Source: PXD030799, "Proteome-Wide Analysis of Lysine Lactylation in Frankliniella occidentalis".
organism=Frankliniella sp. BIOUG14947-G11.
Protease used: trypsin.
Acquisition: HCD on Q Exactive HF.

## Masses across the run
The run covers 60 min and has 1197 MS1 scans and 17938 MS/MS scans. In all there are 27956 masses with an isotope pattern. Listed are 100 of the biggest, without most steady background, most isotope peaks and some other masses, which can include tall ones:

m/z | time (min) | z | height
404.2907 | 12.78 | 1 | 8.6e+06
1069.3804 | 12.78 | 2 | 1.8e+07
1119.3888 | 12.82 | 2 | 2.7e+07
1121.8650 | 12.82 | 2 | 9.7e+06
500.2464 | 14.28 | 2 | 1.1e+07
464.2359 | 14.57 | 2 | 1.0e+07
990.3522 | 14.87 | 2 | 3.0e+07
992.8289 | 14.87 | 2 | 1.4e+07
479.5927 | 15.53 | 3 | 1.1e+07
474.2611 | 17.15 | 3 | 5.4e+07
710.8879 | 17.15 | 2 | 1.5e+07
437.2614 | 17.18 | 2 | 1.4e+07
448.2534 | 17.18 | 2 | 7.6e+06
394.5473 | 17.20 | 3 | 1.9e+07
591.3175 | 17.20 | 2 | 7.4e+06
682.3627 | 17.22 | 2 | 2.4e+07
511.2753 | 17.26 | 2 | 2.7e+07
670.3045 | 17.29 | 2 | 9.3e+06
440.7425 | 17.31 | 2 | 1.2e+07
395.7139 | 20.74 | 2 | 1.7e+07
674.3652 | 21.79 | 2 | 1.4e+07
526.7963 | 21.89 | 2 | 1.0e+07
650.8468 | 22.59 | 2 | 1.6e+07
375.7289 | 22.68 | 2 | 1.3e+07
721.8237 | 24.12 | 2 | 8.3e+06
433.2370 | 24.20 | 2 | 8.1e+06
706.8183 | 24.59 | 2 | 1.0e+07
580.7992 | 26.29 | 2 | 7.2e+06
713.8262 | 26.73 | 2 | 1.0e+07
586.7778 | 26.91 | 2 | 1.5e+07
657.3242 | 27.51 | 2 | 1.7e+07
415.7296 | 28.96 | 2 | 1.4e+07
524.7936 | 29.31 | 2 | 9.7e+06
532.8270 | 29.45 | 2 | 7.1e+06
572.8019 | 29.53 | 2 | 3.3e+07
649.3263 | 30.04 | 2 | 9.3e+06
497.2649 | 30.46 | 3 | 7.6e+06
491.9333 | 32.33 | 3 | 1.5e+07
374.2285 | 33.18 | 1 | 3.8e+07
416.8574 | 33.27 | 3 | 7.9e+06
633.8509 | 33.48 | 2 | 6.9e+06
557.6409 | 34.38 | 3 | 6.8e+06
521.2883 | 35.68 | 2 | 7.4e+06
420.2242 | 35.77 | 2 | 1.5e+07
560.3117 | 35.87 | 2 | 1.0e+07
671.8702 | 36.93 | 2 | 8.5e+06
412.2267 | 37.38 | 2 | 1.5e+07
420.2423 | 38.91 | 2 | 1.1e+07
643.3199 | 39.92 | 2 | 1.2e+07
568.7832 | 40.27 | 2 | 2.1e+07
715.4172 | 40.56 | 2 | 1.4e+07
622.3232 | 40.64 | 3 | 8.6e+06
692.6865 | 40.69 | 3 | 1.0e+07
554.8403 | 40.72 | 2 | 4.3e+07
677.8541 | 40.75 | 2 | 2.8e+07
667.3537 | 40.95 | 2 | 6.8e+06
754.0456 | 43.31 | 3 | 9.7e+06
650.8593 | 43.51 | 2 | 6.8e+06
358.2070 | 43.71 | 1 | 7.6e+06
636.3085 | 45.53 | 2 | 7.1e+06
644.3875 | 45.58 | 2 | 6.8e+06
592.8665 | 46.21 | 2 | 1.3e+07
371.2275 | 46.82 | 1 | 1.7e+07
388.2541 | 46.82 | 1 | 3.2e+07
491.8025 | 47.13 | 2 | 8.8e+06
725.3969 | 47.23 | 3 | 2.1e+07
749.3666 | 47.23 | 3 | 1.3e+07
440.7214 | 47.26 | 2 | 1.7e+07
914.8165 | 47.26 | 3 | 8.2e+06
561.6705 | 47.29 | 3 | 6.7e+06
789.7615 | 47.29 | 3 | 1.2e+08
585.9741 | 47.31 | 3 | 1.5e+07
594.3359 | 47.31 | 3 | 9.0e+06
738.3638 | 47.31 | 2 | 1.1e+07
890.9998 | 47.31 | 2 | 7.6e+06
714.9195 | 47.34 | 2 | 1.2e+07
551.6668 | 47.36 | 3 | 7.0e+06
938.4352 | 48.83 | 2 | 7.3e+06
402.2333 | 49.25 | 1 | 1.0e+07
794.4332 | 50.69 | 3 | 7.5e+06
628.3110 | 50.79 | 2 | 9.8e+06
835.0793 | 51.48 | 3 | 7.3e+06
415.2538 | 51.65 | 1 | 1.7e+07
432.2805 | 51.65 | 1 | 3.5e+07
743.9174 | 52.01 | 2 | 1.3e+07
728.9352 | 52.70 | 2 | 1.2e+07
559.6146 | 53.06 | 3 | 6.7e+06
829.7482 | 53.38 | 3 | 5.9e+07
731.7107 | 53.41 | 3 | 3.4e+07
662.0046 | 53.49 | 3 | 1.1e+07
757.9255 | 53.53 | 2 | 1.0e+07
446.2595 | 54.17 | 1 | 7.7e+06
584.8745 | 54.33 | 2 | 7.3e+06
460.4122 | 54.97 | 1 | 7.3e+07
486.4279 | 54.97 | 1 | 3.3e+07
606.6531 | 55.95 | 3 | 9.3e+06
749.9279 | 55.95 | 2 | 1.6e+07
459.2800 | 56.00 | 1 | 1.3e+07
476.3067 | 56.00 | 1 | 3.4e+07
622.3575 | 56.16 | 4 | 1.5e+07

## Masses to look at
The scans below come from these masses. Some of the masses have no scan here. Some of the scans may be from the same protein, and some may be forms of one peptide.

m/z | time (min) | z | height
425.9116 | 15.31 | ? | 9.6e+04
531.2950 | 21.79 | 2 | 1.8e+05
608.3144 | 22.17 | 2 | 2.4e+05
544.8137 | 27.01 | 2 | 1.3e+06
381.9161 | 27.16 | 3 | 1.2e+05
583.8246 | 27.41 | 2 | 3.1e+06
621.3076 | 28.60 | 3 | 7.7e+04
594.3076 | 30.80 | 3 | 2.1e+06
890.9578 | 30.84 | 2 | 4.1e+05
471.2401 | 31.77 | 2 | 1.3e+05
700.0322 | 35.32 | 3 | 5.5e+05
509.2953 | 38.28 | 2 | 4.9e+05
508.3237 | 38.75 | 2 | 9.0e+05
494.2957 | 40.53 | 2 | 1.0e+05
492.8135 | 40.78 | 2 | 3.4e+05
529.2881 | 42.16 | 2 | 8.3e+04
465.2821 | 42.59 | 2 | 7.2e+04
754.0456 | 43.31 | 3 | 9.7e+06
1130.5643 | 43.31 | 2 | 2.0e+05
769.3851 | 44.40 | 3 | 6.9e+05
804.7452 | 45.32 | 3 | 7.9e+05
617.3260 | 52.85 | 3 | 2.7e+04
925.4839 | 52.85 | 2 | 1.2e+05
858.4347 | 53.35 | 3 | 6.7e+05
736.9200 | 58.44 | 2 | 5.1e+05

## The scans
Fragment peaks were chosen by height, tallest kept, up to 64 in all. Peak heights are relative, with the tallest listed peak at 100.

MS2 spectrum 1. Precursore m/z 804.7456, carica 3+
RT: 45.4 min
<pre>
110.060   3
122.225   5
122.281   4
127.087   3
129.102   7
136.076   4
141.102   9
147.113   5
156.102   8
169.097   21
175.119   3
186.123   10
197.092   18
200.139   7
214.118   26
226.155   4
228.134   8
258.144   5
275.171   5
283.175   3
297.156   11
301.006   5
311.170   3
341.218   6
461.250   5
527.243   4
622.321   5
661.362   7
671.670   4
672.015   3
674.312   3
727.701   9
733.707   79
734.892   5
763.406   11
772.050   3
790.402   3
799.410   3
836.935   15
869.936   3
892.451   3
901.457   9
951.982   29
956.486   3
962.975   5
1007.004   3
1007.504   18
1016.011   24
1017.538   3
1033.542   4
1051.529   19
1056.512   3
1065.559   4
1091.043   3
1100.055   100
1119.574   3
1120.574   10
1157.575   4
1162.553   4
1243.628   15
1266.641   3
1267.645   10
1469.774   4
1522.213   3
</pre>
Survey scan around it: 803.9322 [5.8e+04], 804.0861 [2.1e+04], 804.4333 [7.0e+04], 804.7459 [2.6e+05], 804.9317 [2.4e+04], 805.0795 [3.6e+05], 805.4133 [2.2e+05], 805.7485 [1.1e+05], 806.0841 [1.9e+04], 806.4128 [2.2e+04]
Best match: VNPAQTEFGPKPENLEK(+72.02)WQK, probability 90%
Marked peaks:
1100.06  y(18)++
733.71  y(18)+++
951.98  y(15)++
214.12  b(2)
1016.01  y(16)++
169.10  int PA
1051.53  y(17)++
1007.50  y(16)-NH3++
197.09  b(2)-NH3
836.94  y(13)++
1243.63  y(9)
297.16  int PAQ
763.41  y(12)++
186.12  a(2)
141.10  int PA-CO
901.46  y(14)++
228.13  int NL
200.14  int NL-CO
129.10  y(1)-H2O
661.36  y(4)
461.25  y(3)
147.11  y(1)
734.89  y(11)++
258.14  y(2)-NH3
622.32  y(9)++
275.17  y(2)
226.16  int PK
527.24  int PAQTE
892.45  y(14)-H2O++
1007.00  y(16)-H2O++
311.17  b(3)
674.31  int PAQTEF
790.40  y(5)
1266.64  b(12)
1091.04  y(18)-H2O++
1017.54  y(7)
283.18  a(3)

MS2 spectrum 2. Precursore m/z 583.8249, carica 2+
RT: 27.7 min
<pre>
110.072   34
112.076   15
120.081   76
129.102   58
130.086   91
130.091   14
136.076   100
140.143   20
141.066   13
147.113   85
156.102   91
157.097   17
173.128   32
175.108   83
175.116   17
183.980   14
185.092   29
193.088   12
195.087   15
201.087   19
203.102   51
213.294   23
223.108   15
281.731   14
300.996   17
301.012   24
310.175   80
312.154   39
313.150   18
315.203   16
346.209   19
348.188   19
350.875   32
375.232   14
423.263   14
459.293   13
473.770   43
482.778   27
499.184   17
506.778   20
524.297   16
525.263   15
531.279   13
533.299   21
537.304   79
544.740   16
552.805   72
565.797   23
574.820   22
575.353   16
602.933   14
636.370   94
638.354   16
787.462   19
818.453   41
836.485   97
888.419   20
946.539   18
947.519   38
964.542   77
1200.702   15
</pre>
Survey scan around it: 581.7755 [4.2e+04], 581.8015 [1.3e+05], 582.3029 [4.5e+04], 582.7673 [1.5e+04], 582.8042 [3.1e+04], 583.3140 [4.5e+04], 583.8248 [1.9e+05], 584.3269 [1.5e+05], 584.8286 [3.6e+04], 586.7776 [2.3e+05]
Best match: TTQK(+72.02)VNIYK, probability 90%
Marked peaks:
136.08  imm. Y
836.49  y(6)
636.37  y(5)
130.09  y(1)-NH3
147.11  y(1)
175.11  a(2)
310.18  y(2)
537.30  y(4)
964.54  y(7)
129.10  y(1)-H2O
203.10  b(2)
947.52  y(7)-NH3
185.09  b(2)-H2O
482.78  y(7)++
574.82  prec-H2O++
533.30  y(8)++
313.15  b(3)-H2O
524.30  y(8)-H2O++
423.26  y(3)
531.28  b(4)

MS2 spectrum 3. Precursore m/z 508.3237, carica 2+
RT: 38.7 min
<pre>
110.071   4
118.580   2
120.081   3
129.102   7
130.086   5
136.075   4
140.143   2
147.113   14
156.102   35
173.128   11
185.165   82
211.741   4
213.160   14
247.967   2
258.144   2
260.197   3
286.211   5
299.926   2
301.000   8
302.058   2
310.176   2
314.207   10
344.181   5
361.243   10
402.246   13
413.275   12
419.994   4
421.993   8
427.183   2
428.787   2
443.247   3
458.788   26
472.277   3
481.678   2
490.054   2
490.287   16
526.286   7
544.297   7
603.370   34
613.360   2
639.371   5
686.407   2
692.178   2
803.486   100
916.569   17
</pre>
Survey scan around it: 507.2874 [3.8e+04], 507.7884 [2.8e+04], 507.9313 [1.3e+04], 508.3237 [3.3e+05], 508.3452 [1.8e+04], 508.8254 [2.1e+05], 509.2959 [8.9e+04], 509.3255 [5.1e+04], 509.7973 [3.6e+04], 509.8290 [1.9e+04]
Best match: VIK(+72.02)IETIK, probability 90%
Marked peaks:
803.49  y(6)
185.17  a(2)
603.37  y(5)
458.79  y(7)++
916.57  y(7)
490.29  y(4)
147.11  y(1)
213.16  b(2)
402.25  y(6)++
413.28  b(3)
314.21  int IK(+72.02)
361.24  y(3)
544.30  int K(+72.02)IET
129.10  y(1)-H2O
286.21  int IK(+72.02)-CO
130.09  y(1)-NH3
344.18  int IET
472.28  y(4)-H2O
260.20  y(2)
443.25  int K(+72.02)IE

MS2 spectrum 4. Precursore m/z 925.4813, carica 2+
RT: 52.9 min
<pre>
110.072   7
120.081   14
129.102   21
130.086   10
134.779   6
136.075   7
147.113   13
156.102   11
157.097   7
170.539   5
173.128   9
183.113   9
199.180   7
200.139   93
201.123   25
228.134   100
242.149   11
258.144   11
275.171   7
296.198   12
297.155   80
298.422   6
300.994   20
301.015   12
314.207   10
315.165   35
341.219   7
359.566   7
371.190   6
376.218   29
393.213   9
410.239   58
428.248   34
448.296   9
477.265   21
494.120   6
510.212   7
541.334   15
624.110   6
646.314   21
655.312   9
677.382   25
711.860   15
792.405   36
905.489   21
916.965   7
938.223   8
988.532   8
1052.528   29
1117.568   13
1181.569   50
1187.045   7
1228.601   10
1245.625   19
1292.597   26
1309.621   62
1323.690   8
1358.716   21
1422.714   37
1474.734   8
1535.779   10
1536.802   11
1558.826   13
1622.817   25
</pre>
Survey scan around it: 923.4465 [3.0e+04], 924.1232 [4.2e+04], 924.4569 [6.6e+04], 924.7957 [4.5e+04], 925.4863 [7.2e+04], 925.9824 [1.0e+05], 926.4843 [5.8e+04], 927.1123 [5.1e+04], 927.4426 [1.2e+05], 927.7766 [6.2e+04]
Best match: NISLLQEM(+15.99)LDK(+72.02)TTQK, probability 90%
Marked peaks:
228.13  b(2)
200.14  a(2)
297.16  b(3)-H2O
1309.62  y(10)
410.24  b(4)-H2O
1181.57  y(9)
1422.71  y(11)
792.41  y(6)
315.17  b(3)
428.25  b(4)
1052.53  y(8)
376.22  y(3)
1292.60  y(10)-NH3
677.38  y(5)
1622.82  y(13)
201.12  int IS
1358.72  y(11)-CH4SO
477.27  y(4)
905.49  y(7)
129.10  y(1)-H2O
646.31  y(10)-H2O++
1245.63  y(10)-CH4SO
711.86  y(11)++
541.33  b(5)
1117.57  y(9)-CH4SO
147.11  y(1)
1558.83  y(13)-CH4SO
296.20  int ISL-H2O
242.15  int LQ
258.14  y(2)-NH3
1535.78  y(12)
314.21  int ISL
130.09  y(1)-NH3
173.13  int IS-CO
183.11  int IS-H2O
655.31  y(10)++
988.53  y(8)-CH4SO
1474.73  b(12)
916.97  prec-NH3++
275.17  y(2)
371.19  int LQE

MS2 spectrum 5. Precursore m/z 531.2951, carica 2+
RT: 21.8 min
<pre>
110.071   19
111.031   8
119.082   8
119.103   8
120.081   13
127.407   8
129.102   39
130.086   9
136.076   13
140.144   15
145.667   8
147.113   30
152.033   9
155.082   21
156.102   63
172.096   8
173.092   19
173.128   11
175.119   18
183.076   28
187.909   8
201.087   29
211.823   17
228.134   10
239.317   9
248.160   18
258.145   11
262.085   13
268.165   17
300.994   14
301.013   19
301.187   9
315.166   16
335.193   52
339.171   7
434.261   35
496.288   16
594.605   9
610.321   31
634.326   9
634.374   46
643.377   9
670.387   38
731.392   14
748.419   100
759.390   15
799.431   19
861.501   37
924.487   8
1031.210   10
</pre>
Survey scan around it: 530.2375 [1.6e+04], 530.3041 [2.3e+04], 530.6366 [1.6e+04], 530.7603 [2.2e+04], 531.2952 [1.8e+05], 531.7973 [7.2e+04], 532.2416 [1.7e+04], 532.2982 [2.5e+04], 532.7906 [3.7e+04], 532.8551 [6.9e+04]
Best match: EAINK(+72.02)VSTK, probability 90%
Marked peaks:
748.42  y(6)
335.19  y(3)
634.37  y(5)
129.10  y(1)-H2O
861.50  y(7)
434.26  y(4)
610.32  b(5)-H2O
147.11  y(1)
201.09  b(2)
183.08  b(2)-H2O
173.09  a(2)
248.16  y(2)
315.17  int NK(+72.02)
731.39  y(6)-NH3
228.13  int IN
130.09  y(1)-NH3

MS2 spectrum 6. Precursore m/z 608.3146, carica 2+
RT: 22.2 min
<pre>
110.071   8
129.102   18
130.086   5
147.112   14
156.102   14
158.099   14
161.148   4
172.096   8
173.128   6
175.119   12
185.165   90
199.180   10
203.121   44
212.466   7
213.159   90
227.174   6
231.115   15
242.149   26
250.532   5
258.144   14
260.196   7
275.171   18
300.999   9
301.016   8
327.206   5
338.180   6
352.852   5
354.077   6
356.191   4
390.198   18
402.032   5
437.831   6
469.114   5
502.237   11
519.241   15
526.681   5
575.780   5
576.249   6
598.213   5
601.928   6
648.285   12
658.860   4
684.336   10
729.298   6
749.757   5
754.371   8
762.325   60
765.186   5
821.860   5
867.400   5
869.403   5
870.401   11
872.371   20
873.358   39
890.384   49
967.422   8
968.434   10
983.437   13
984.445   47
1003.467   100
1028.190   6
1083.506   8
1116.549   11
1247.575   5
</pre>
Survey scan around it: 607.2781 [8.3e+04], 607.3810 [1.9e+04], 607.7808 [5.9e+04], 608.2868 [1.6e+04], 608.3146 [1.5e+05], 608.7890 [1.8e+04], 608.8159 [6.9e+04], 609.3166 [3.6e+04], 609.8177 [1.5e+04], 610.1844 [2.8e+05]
Best match: VLIQNEEDQK, probability 99%
Marked peaks:
1003.47  y(8)
185.17  a(2)
213.16  b(2)
762.33  y(6)
890.38  y(7)
873.36  y(7)-NH3
242.15  int IQ
872.37  y(7)-H2O
390.20  y(3)
275.17  y(2)
129.10  y(1)-H2O
519.24  y(4)
258.14  y(2)-NH3
147.11  y(1)
648.29  y(5)
1116.55  y(9)
502.24  y(8)++
199.18  int LI-CO
227.17  int LI
130.09  y(1)-NH3
356.19  int IQN

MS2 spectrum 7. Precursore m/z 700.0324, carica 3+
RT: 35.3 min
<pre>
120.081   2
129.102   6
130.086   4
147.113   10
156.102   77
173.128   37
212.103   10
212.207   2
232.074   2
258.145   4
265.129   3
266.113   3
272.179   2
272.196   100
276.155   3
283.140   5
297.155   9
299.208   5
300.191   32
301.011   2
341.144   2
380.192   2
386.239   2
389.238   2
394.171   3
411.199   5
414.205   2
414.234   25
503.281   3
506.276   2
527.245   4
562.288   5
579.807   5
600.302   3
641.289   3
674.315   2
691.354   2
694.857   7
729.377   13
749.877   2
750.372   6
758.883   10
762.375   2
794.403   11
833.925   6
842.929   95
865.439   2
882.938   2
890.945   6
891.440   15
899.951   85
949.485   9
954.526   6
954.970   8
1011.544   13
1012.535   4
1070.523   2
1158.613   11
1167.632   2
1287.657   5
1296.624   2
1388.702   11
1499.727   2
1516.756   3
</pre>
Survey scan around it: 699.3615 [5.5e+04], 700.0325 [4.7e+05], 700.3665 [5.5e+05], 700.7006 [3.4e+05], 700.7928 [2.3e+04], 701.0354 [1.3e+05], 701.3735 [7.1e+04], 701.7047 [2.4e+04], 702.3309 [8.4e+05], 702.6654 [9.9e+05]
Best match: K(+72.02)VNPAQTEFGPKPENLEK, probability 90%
Marked peaks:
272.20  a(2)
842.93  y(15)++
899.95  y(16)++
173.13  a(1)
300.19  b(2)
414.23  b(3)
891.44  y(16)-NH3++
729.38  y(6)
1011.54  y(9)
1158.61  y(10)
1388.70  y(12)
794.40  y(14)++
147.11  y(1)
212.10  int NP
758.88  y(13)++
949.49  y(17)++
297.16  int PAQ
694.86  y(12)++
890.95  y(16)-H2O++
954.53  y(8)
750.37  y(13)-NH3++
129.10  y(1)-H2O
833.93  y(15)-H2O++
562.29  y(15)+++
411.20  int NPAQ
579.81  y(10)++
1287.66  y(11)
283.14  int NPA
258.15  y(2)-H2O
527.25  int PAQTE
130.09  y(1)-NH3
503.28  y(4)
276.16  y(2)
1516.76  y(13)
600.30  y(16)+++
674.32  int PAQTEF
506.28  y(9)++
120.08  imm. F
1499.73  y(13)-NH3
1070.52  b(9)-NH3
749.88  y(13)-H2O++
386.24  a(3)
341.14  int PEN
389.24  y(3)

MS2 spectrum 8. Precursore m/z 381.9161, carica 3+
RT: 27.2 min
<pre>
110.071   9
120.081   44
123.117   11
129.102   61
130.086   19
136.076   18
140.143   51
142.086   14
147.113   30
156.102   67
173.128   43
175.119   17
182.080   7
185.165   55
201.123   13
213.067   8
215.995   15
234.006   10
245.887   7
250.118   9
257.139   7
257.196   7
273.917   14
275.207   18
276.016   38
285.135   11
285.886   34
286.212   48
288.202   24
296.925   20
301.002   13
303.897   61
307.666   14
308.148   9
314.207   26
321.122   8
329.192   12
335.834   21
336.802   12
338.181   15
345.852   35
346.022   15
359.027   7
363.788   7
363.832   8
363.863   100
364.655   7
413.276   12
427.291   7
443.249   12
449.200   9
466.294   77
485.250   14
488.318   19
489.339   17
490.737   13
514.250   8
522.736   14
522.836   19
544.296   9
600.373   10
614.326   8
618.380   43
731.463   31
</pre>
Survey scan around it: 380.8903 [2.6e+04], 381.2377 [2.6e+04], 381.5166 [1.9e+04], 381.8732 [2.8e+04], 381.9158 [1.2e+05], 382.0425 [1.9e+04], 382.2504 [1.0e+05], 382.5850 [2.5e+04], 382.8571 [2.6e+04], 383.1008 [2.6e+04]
Relative to scan 3, this peptide measures about 128.09 Da heavier. Recurring here: that scan's b(3) and y(1). Shifted by that mass, divided by the ion's charge: that scan's y(3) to 489.34 (y(4) here), y(4) to 618.38 (y(5) here), y(5) to 731.46 (y(6) here), y(6)++ to 466.29 (y(7)++ here), y(7)++ to 522.84 (y(8)++ here).
Best match: VIK(+72.02)IETIKK, probability 75%; else something unlisted, probability 25%
Marked peaks:
466.29  y(7)++
129.10  y(1)-H2O
185.17  a(2)
618.38  y(5)
731.46  y(6)
147.11  y(1)
522.84  y(8)++
130.09  y(1)-NH3
275.21  y(2)
489.34  y(4)
443.25  int K(+72.02)IE
413.28  b(3)
600.37  y(5)-H2O
544.30  int K(+72.02)IET
427.29  int IK(+72.02)I
257.20  y(2)-H2O

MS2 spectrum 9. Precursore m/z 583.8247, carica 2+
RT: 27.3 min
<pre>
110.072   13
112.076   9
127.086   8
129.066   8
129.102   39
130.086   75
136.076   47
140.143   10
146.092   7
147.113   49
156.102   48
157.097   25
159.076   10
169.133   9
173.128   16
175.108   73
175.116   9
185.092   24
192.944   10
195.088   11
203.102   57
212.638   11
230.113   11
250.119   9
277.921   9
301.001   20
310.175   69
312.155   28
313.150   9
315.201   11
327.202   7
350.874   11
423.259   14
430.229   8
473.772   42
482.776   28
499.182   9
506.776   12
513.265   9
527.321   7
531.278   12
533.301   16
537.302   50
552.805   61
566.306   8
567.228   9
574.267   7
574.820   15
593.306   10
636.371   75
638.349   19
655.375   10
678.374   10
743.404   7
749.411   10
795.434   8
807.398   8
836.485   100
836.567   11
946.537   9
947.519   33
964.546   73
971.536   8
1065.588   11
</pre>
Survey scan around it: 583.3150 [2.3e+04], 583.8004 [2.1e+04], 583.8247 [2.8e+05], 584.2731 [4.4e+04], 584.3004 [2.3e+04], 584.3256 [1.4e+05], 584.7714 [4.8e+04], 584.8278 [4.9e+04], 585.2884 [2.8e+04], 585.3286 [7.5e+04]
Same precursor as scan 2 and at about the same time. The peaks in common include that scan's y(2), y(3), y(4), y(5), y(6), y(7), y(7)++ and y(8)++.
Best match: TTQK(+72.02)VNIYK, probability 90%
Marked peaks:
836.49  y(6)
130.09  y(1)-NH3
636.37  y(5)
964.55  y(7)
175.11  a(2)
310.18  y(2)
203.10  b(2)
537.30  y(4)
147.11  y(1)
136.08  imm. Y
129.10  y(1)-H2O
947.52  y(7)-NH3
482.78  y(7)++
185.09  b(2)-H2O
533.30  y(8)++
574.82  prec-H2O++
423.26  y(3)
531.28  b(4)
230.11  int TQ
1065.59  y(8)
513.27  b(4)-H2O
313.15  b(3)-H2O
430.23  int TQK(+72.02)
527.32  int K(+72.02)VNI
327.20  int VNI

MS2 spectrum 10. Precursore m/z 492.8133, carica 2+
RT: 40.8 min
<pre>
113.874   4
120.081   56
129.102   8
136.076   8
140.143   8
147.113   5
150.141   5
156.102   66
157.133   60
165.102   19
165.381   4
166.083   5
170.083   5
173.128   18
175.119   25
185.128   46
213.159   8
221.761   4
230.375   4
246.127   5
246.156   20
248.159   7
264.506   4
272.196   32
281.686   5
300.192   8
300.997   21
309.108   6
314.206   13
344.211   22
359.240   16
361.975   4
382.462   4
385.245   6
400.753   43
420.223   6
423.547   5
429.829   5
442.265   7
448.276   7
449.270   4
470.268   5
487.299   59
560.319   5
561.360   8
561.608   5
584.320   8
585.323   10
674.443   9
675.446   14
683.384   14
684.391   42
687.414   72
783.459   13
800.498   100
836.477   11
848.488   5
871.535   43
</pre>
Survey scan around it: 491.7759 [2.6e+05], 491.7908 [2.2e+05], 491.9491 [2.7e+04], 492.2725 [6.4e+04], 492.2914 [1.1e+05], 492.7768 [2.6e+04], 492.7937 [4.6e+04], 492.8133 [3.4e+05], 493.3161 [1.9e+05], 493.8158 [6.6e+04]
Best match: LALK(+72.02)QLAR, probability 90%
Marked peaks:
800.50  y(6)
687.41  y(5)
157.13  a(2)
487.30  y(4)
185.13  b(2)
871.54  y(7)
400.75  y(6)++
175.12  y(1)
344.21  y(5)++
246.16  y(2)
359.24  y(3)
314.21  int LK(+72.02)
442.27  int LK(+72.02)Q
385.25  int ALK(+72.02)
470.27  y(4)-NH3

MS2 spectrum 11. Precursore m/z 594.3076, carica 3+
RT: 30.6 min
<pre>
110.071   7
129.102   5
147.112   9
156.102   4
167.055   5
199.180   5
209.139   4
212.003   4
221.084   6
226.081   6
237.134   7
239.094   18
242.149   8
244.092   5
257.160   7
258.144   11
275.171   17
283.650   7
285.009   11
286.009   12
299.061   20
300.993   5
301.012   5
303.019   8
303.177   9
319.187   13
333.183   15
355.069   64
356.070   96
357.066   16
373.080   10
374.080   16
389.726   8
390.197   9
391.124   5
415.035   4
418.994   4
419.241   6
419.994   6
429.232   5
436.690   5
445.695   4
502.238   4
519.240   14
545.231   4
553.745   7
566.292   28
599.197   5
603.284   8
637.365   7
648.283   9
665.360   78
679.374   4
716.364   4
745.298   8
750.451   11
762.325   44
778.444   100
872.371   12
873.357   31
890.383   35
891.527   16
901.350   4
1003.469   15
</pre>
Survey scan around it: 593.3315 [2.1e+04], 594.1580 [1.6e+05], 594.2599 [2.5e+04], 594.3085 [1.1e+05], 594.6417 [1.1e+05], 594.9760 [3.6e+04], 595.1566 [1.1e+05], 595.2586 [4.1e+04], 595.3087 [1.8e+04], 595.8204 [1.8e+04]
Relative to scan 6, this peptide measures about 565.29 Da heavier. Shared peaks include scan 6's y(2), y(3), y(4), y(5), y(6), y(7), y(8) and y(8)++. Moved by the same mass: scan 6's b(2) to 778.44 (b(6) here).
Best match: HVK(+72.02)EVLIQNEEDQK, probability 90%
Marked peaks:
778.44  b(6)
665.36  b(5)
762.33  y(6)
890.38  y(7)
873.36  y(7)-NH3
566.29  b(4)
275.17  y(2)
891.53  b(7)
1003.47  y(8)
333.18  b(5)++
519.24  y(4)
872.37  y(7)-H2O
258.14  y(2)-NH3
750.45  a(6)
648.28  y(5)
147.11  y(1)
390.20  y(3)
389.73  b(6)++
242.15  int IQ
745.30  y(6)-NH3
283.65  b(4)++
110.07  imm. H
257.16  y(2)-H2O
637.37  a(5)
237.13  b(2)
226.08  int NE-H2O
419.24  b(3)-H2O
436.69  y(7)-H2O++
244.09  int NE
429.23  int VK(+72.02)E
129.10  y(1)-H2O
209.14  a(2)
445.70  y(7)++
502.24  y(8)++

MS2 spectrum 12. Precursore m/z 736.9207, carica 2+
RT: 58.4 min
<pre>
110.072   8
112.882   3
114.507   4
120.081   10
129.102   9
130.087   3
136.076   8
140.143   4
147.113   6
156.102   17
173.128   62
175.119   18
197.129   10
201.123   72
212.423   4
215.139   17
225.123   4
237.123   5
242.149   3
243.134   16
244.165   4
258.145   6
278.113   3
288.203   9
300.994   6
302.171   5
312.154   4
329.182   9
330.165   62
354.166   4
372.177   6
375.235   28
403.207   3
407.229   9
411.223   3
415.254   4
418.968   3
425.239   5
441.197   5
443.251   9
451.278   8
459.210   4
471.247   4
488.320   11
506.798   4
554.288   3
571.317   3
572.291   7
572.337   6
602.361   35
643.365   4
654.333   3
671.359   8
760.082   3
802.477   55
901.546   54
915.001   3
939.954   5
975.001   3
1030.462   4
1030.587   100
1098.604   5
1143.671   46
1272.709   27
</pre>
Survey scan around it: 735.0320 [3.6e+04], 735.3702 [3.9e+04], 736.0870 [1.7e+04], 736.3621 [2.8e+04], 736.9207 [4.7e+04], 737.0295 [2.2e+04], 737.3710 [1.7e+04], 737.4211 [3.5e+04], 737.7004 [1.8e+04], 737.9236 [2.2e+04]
Best match: SLEIEVK(+72.02)NLSIR, probability 90%
Marked peaks:
1030.59  y(8)
201.12  b(2)
173.13  a(2)
330.17  b(3)
802.48  y(6)
901.55  y(7)
1143.67  y(9)
602.36  y(5)
375.24  y(3)
1272.71  y(10)
175.12  y(1)
215.14  int LE-CO
243.13  int LE
488.32  y(4)
443.25  b(4)
288.20  y(2)
451.28  y(7)++
671.36  b(6)
572.29  b(5)
572.34  y(9)++
372.18  int EIE
425.24  b(4)-H2O
1098.60  b(9)
302.17  a(3)
312.15  b(3)-H2O
225.12  int LE-H2O
354.17  int EIE-H2O
415.25  a(4)
643.37  a(6)
471.25  int EIEV

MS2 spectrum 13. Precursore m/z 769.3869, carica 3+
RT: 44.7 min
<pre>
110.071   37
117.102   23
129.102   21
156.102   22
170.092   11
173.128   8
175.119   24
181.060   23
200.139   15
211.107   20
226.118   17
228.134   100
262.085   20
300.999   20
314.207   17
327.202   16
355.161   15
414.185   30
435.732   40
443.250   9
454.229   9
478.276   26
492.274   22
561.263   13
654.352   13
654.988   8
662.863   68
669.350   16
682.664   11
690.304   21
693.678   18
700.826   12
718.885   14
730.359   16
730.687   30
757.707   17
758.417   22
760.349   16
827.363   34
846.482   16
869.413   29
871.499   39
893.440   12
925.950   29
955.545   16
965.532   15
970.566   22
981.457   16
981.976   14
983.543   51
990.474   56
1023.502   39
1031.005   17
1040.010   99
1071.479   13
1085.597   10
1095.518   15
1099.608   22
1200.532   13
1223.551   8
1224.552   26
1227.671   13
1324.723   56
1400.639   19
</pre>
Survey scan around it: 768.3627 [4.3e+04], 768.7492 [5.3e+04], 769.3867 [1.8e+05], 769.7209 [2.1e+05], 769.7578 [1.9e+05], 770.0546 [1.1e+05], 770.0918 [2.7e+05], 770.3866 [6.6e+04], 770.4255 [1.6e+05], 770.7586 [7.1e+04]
Best match: VQVELK(+72.02)HTVEMLHEEQER, probability 90%
Marked peaks:
228.13  b(2)
1040.01  y(16)++
990.47  y(15)++
110.07  imm. H
827.36  y(6)
414.19  y(6)++
925.95  y(14)++
869.41  y(13)++
175.12  y(1)
690.30  y(5)
211.11  b(2)-NH3
1400.64  y(11)
693.68  y(16)+++
1031.01  y(16)-H2O++
314.21  int LK(+72.02)
327.20  b(3)
760.35  y(12)-H2O++
200.14  a(2)
1095.52  y(17)-NH3++
1200.53  y(9)
1071.48  y(8)
561.26  y(4)
700.83  y(11)++
443.25  int ELK(+72.02)

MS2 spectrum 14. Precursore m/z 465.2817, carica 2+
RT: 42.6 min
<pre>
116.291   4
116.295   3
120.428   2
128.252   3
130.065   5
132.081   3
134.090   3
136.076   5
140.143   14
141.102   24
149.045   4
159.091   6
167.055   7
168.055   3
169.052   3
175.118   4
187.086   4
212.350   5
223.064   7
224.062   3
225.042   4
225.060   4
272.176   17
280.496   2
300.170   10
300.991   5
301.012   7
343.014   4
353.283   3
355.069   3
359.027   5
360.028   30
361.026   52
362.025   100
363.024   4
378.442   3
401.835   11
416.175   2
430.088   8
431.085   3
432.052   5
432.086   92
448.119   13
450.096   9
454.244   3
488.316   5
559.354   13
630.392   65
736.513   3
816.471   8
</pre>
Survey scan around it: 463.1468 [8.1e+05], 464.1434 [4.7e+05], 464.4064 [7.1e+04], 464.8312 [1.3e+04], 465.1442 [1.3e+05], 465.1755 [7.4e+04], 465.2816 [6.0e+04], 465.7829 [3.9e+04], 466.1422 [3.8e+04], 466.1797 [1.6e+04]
Best match: LWAALK(+72.02)R, probability 90%
Marked peaks:
630.39  y(5)
272.18  a(2)
559.35  y(4)
300.17  b(2)
816.47  y(6)
159.09  imm. W
488.32  y(3)
175.12  y(1)

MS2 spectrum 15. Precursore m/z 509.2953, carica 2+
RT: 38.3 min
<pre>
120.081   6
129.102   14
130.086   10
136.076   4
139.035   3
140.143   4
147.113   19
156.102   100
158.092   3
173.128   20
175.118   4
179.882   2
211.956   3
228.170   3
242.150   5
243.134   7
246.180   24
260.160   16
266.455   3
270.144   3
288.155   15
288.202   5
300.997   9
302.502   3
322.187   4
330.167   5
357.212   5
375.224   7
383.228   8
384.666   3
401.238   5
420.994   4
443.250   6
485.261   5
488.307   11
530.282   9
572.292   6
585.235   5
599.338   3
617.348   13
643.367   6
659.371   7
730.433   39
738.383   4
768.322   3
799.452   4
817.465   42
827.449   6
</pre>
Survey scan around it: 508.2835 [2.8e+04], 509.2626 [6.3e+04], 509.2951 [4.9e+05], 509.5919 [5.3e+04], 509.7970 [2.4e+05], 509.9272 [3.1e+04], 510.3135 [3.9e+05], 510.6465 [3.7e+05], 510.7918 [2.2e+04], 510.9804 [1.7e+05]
Best match: K(+72.02)SLEIEVK, probability 90%
Marked peaks:
817.47  y(7)
730.43  y(6)
246.18  y(2)
173.13  a(1)
147.11  y(1)
260.16  a(2)
288.16  b(2)
129.10  y(1)-H2O
617.35  y(5)
488.31  y(4)
130.09  y(1)-NH3
530.28  b(4)
383.23  b(3)-H2O
243.13  int LE
375.22  y(3)
443.25  int SLEI
643.37  b(5)
357.21  y(3)-H2O
485.26  int LEIE
330.17  int SLE
401.24  b(3)
322.19  b(5)++
799.45  y(7)-H2O
599.34  y(5)-H2O
270.14  b(2)-H2O
228.17  y(2)-H2O

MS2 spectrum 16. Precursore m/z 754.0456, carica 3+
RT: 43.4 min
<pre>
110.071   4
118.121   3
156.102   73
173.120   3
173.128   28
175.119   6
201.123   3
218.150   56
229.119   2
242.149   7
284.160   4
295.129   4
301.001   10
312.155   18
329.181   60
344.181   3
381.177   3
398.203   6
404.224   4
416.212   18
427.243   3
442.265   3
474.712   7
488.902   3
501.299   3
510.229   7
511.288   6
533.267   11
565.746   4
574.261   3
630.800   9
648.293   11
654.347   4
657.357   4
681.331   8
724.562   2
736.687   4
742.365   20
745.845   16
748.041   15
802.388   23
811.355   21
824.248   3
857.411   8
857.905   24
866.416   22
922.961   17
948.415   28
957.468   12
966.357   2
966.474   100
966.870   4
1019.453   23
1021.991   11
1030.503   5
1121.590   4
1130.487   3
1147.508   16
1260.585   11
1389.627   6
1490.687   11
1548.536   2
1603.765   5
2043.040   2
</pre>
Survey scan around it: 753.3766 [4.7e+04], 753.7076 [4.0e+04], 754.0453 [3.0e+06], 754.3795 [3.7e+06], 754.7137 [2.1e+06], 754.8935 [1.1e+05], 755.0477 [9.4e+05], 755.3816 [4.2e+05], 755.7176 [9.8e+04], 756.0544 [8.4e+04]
Best match: K(+72.02)QSLQLTELQAHYDETQR, probability 90%
Marked peaks:
966.47  y(16)++
329.18  b(2)
173.13  a(1)
948.42  y(7)
857.91  y(14)-NH3++
802.39  y(13)++
1019.45  y(8)
866.42  y(14)++
811.36  y(6)
312.16  b(2)-NH3
416.21  b(3)
922.96  y(15)++
745.85  y(12)++
1147.51  y(9)
748.04  prec-H2O+++
957.47  y(16)-H2O++
1021.99  y(17)-NH3++
533.27  y(4)
648.29  y(5)
1260.59  y(10)
1490.69  y(12)
630.80  y(10)++
857.41  y(14)-H2O++
510.23  y(8)++
242.15  int LQ
474.71  y(7)++
398.20  b(3)-H2O
511.29  b(4)-H2O
1389.63  y(11)
175.12  y(1)
1030.50  y(17)++
1603.77  y(13)
404.22  y(3)
657.36  b(5)
110.07  imm. H
565.75  y(9)-NH3++
574.26  y(9)++
427.24  b(7)-H2O++
1130.49  y(9)-NH3
442.27  int SLQL
201.12  int SL
344.18  int LTE

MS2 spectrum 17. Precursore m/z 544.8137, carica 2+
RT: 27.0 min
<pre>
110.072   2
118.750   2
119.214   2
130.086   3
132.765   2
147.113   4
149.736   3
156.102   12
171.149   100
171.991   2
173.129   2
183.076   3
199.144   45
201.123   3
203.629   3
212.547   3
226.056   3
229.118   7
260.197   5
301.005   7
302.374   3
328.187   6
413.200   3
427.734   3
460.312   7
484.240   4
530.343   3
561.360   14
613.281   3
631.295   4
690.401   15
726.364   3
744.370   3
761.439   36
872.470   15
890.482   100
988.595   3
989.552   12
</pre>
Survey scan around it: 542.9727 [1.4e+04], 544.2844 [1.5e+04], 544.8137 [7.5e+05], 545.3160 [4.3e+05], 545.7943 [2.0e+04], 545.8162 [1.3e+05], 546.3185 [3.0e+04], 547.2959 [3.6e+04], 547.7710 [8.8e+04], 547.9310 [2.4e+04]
Best match: VVEAETK(+72.02)LK, probability 90%
Marked peaks:
890.48  y(7)
171.15  a(2)
199.14  b(2)
761.44  y(6)
872.47  y(7)-H2O
690.40  y(5)
561.36  y(4)
989.55  y(8)
229.12  int VE
460.31  y(3)
328.19  b(3)
260.20  y(2)
147.11  y(1)
201.12  int VE-CO
130.09  y(1)-NH3

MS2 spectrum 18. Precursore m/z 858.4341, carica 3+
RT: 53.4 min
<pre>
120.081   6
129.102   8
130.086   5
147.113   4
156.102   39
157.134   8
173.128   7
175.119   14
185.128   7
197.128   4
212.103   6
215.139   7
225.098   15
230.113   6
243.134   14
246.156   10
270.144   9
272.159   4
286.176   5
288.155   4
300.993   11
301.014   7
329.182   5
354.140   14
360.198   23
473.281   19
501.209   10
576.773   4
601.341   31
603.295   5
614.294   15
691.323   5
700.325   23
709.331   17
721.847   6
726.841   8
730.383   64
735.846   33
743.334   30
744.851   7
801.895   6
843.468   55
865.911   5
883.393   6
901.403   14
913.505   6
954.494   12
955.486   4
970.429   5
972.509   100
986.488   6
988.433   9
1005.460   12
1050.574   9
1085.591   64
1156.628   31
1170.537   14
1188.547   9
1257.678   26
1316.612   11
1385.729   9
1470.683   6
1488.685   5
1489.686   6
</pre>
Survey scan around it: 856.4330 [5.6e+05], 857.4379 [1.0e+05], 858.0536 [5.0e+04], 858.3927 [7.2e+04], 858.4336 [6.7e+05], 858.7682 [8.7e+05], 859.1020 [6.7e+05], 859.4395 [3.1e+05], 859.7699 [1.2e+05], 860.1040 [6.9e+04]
Best match: SHEFLEGTSK(+72.02)QTAIEIEQLNAR, probability 90%
Marked peaks:
972.51  y(8)
1085.59  y(9)
730.38  y(6)
843.47  y(7)
735.85  b(13)-H2O++
1156.63  y(10)
601.34  y(5)
743.33  b(6)
1257.68  y(11)
700.33  b(12)-H2O++
360.20  y(3)
473.28  y(4)
709.33  b(12)++
614.29  b(5)
225.10  b(2)
1170.54  b(10)-H2O
243.13  int LE
354.14  b(3)
175.12  y(1)
901.40  b(8)
954.49  y(8)-H2O
1316.61  b(11)
246.16  y(2)
501.21  b(4)
988.43  b(9)
1385.73  y(12)
270.14  int SK(+72.02)-H2O
1188.55  b(10)
157.13  int AI-CO
744.85  b(13)++
185.13  int AI
215.14  int LE-CO
883.39  b(8)-H2O
1470.68  b(13)-H2O
230.11  int QT
120.08  imm. F
1489.69  b(13) M+1
212.10  int QT-H2O
329.18  int K(+72.02)Q
1488.69  b(13)
286.18  int TAI
865.91  b(15)++
970.43  b(9)-H2O
288.16  int SK(+72.02)
955.49  y(8)-NH3

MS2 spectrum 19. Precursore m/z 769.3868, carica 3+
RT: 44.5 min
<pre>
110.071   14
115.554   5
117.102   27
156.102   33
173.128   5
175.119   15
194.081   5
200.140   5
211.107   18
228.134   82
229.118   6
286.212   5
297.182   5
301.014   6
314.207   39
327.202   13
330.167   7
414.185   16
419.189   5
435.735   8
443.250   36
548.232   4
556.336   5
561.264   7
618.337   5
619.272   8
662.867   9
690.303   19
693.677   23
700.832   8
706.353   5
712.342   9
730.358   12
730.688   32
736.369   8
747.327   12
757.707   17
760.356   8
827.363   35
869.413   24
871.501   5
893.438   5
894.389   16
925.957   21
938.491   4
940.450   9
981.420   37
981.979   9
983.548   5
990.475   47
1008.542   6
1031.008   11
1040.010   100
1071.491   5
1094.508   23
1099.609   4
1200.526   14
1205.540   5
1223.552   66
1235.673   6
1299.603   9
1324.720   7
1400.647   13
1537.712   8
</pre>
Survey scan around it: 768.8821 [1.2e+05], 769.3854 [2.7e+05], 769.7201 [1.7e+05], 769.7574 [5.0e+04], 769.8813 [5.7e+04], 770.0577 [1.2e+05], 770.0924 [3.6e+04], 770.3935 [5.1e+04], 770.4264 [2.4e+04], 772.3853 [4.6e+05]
Same precursor as scan 13 and at about the same time. Recurring here: that scan's y(9), y(11), y(11)++, y(13)++, y(14)++, y(15)++, y(16)++ and y(16)+++.
Best match: VQVELK(+72.02)HTVEMLHEEQER, probability 90%
Marked peaks:
1040.01  y(16)++
228.13  b(2)
990.48  y(15)++
314.21  int LK(+72.02)
443.25  int ELK(+72.02)
827.36  y(6)
869.41  y(13)++
693.68  y(16)+++
925.96  y(14)++
690.30  y(5)
211.11  b(2)-NH3
414.19  y(6)++
175.12  y(1)
110.07  imm. H
1200.53  y(9)
327.20  b(3)
1400.65  y(11)
1031.01  y(16)-H2O++
940.45  y(7)
981.98  y(15)-NH3++
1299.60  y(10)
760.36  y(12)-H2O++
1537.71  y(12)
700.83  y(11)++
561.26  y(4)
330.17  int TVE
1235.67  b(10)
229.12  int VE
618.34  b(10)++
1071.49  y(8)
286.21  int LK(+72.02)-CO
200.14  a(2)

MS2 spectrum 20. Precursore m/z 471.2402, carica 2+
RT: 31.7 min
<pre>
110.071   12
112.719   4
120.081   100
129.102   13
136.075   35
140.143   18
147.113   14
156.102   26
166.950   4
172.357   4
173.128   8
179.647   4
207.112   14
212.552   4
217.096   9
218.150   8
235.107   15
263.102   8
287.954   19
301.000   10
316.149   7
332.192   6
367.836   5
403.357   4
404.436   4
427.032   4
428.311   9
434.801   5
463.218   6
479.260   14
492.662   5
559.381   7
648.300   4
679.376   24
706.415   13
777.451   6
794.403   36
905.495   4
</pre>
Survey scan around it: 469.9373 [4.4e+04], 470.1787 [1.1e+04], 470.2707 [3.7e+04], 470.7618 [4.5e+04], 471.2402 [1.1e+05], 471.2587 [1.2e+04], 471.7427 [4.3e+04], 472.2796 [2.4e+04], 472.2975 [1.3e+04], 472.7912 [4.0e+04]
Best match: FDK(+72.02)FNAK, probability 90%
Marked peaks:
120.08  imm. F
794.40  y(6)
679.38  y(5)
235.11  a(2)
479.26  y(4)
147.11  y(1)
129.10  y(1)-H2O
263.10  b(2)
218.15  y(2)
316.15  int DK(+72.02)
332.19  y(3)
463.22  b(3)

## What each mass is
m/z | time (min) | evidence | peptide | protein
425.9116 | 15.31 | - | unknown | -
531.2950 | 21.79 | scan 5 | EAINK(+72.02)VSTK | 1-acyl-sn-glycerol-3-phosphate acyltransferase (A0A6J1SLR3)
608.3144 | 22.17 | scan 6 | VLIQNEEDQK | Paramyosin (A0A9C6TY76)
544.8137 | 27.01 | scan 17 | VVEAETK(+72.02)LK | Paramyosin (A0A9C6TY76)
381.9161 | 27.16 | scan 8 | VIK(+72.02)IETIKK (uncertain) | Paramyosin (A0A9C6TY76), if the peptide is right
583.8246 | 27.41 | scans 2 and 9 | TTQK(+72.02)VNIYK | Paramyosin (A0A9C6TY76)
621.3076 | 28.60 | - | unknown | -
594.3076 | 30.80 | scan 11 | HVK(+72.02)EVLIQNEEDQK | Paramyosin (A0A9C6TY76)
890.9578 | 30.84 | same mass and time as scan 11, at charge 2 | HVK(+72.02)EVLIQNEEDQK | Paramyosin (A0A9C6TY76)
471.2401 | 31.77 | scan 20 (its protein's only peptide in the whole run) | FDK(+72.02)FNAK | AMP deaminase (A0A9C6X7A6) (rests on one peptide)
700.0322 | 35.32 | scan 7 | K(+72.02)VNPAQTEFGPKPENLEK | Uncharacterized protein LOC113204493 (A0A6J1S2L2)
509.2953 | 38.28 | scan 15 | K(+72.02)SLEIEVK | Paramyosin (A0A9C6TY76)
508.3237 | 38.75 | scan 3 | VIK(+72.02)IETIK | Paramyosin (A0A9C6TY76)
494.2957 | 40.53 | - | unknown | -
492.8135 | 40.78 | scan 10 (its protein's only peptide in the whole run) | LALK(+72.02)QLAR | Uncharacterized protein LOC113213289 (A0A9C6U697) (rests on one peptide)
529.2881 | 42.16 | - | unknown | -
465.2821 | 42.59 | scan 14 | LWAALK(+72.02)R | 1-acyl-sn-glycerol-3-phosphate acyltransferase (A0A6J1SLR3)
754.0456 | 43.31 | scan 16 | K(+72.02)QSLQLTELQAHYDETQR | Paramyosin (A0A9C6TY76)
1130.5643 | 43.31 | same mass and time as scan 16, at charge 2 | K(+72.02)QSLQLTELQAHYDETQR | Paramyosin (A0A9C6TY76)
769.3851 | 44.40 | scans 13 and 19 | VQVELK(+72.02)HTVEMLHEEQER | Paramyosin (A0A9C6TY76)
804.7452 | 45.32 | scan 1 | VNPAQTEFGPKPENLEK(+72.02)WQK | Uncharacterized protein LOC113204493 (A0A6J1S2L2)
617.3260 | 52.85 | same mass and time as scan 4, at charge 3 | NISLLQEM(+15.99)LDK(+72.02)TTQK | Paramyosin (A0A9C6TY76)
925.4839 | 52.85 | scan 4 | NISLLQEM(+15.99)LDK(+72.02)TTQK | Paramyosin (A0A9C6TY76)
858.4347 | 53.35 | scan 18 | SHEFLEGTSK(+72.02)QTAIEIEQLNAR | Paramyosin (A0A9C6TY76)
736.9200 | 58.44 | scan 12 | SLEIEVK(+72.02)NLSIR | Paramyosin (A0A9C6TY76)

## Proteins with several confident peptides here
- Scans 1 and 7: 2 peptides of Uncharacterized protein LOC113204493 (LOC113204493, A0A6J1S2L2, Frankliniella occidentalis). These scans cover residues 37-57 of its 102 residues.
- Scans 2, 3, 4, 6, 9, 11, 12, 13, 15, 16, 17, 18 and 19: 11 peptides of Paramyosin (LOC113210410, A0A9C6TY76, Frankliniella occidentalis). These scans cover residues 310-340, 377-394, 490-528 and 578-611 of its 683 residues. Scan 8 may belong here too.
- Scans 5 and 14: 2 peptides of 1-acyl-sn-glycerol-3-phosphate acyltransferase (LOC113207773, A0A6J1SLR3, Frankliniella occidentalis). These scans cover residues 109-115 and 152-160 of its 270 residues.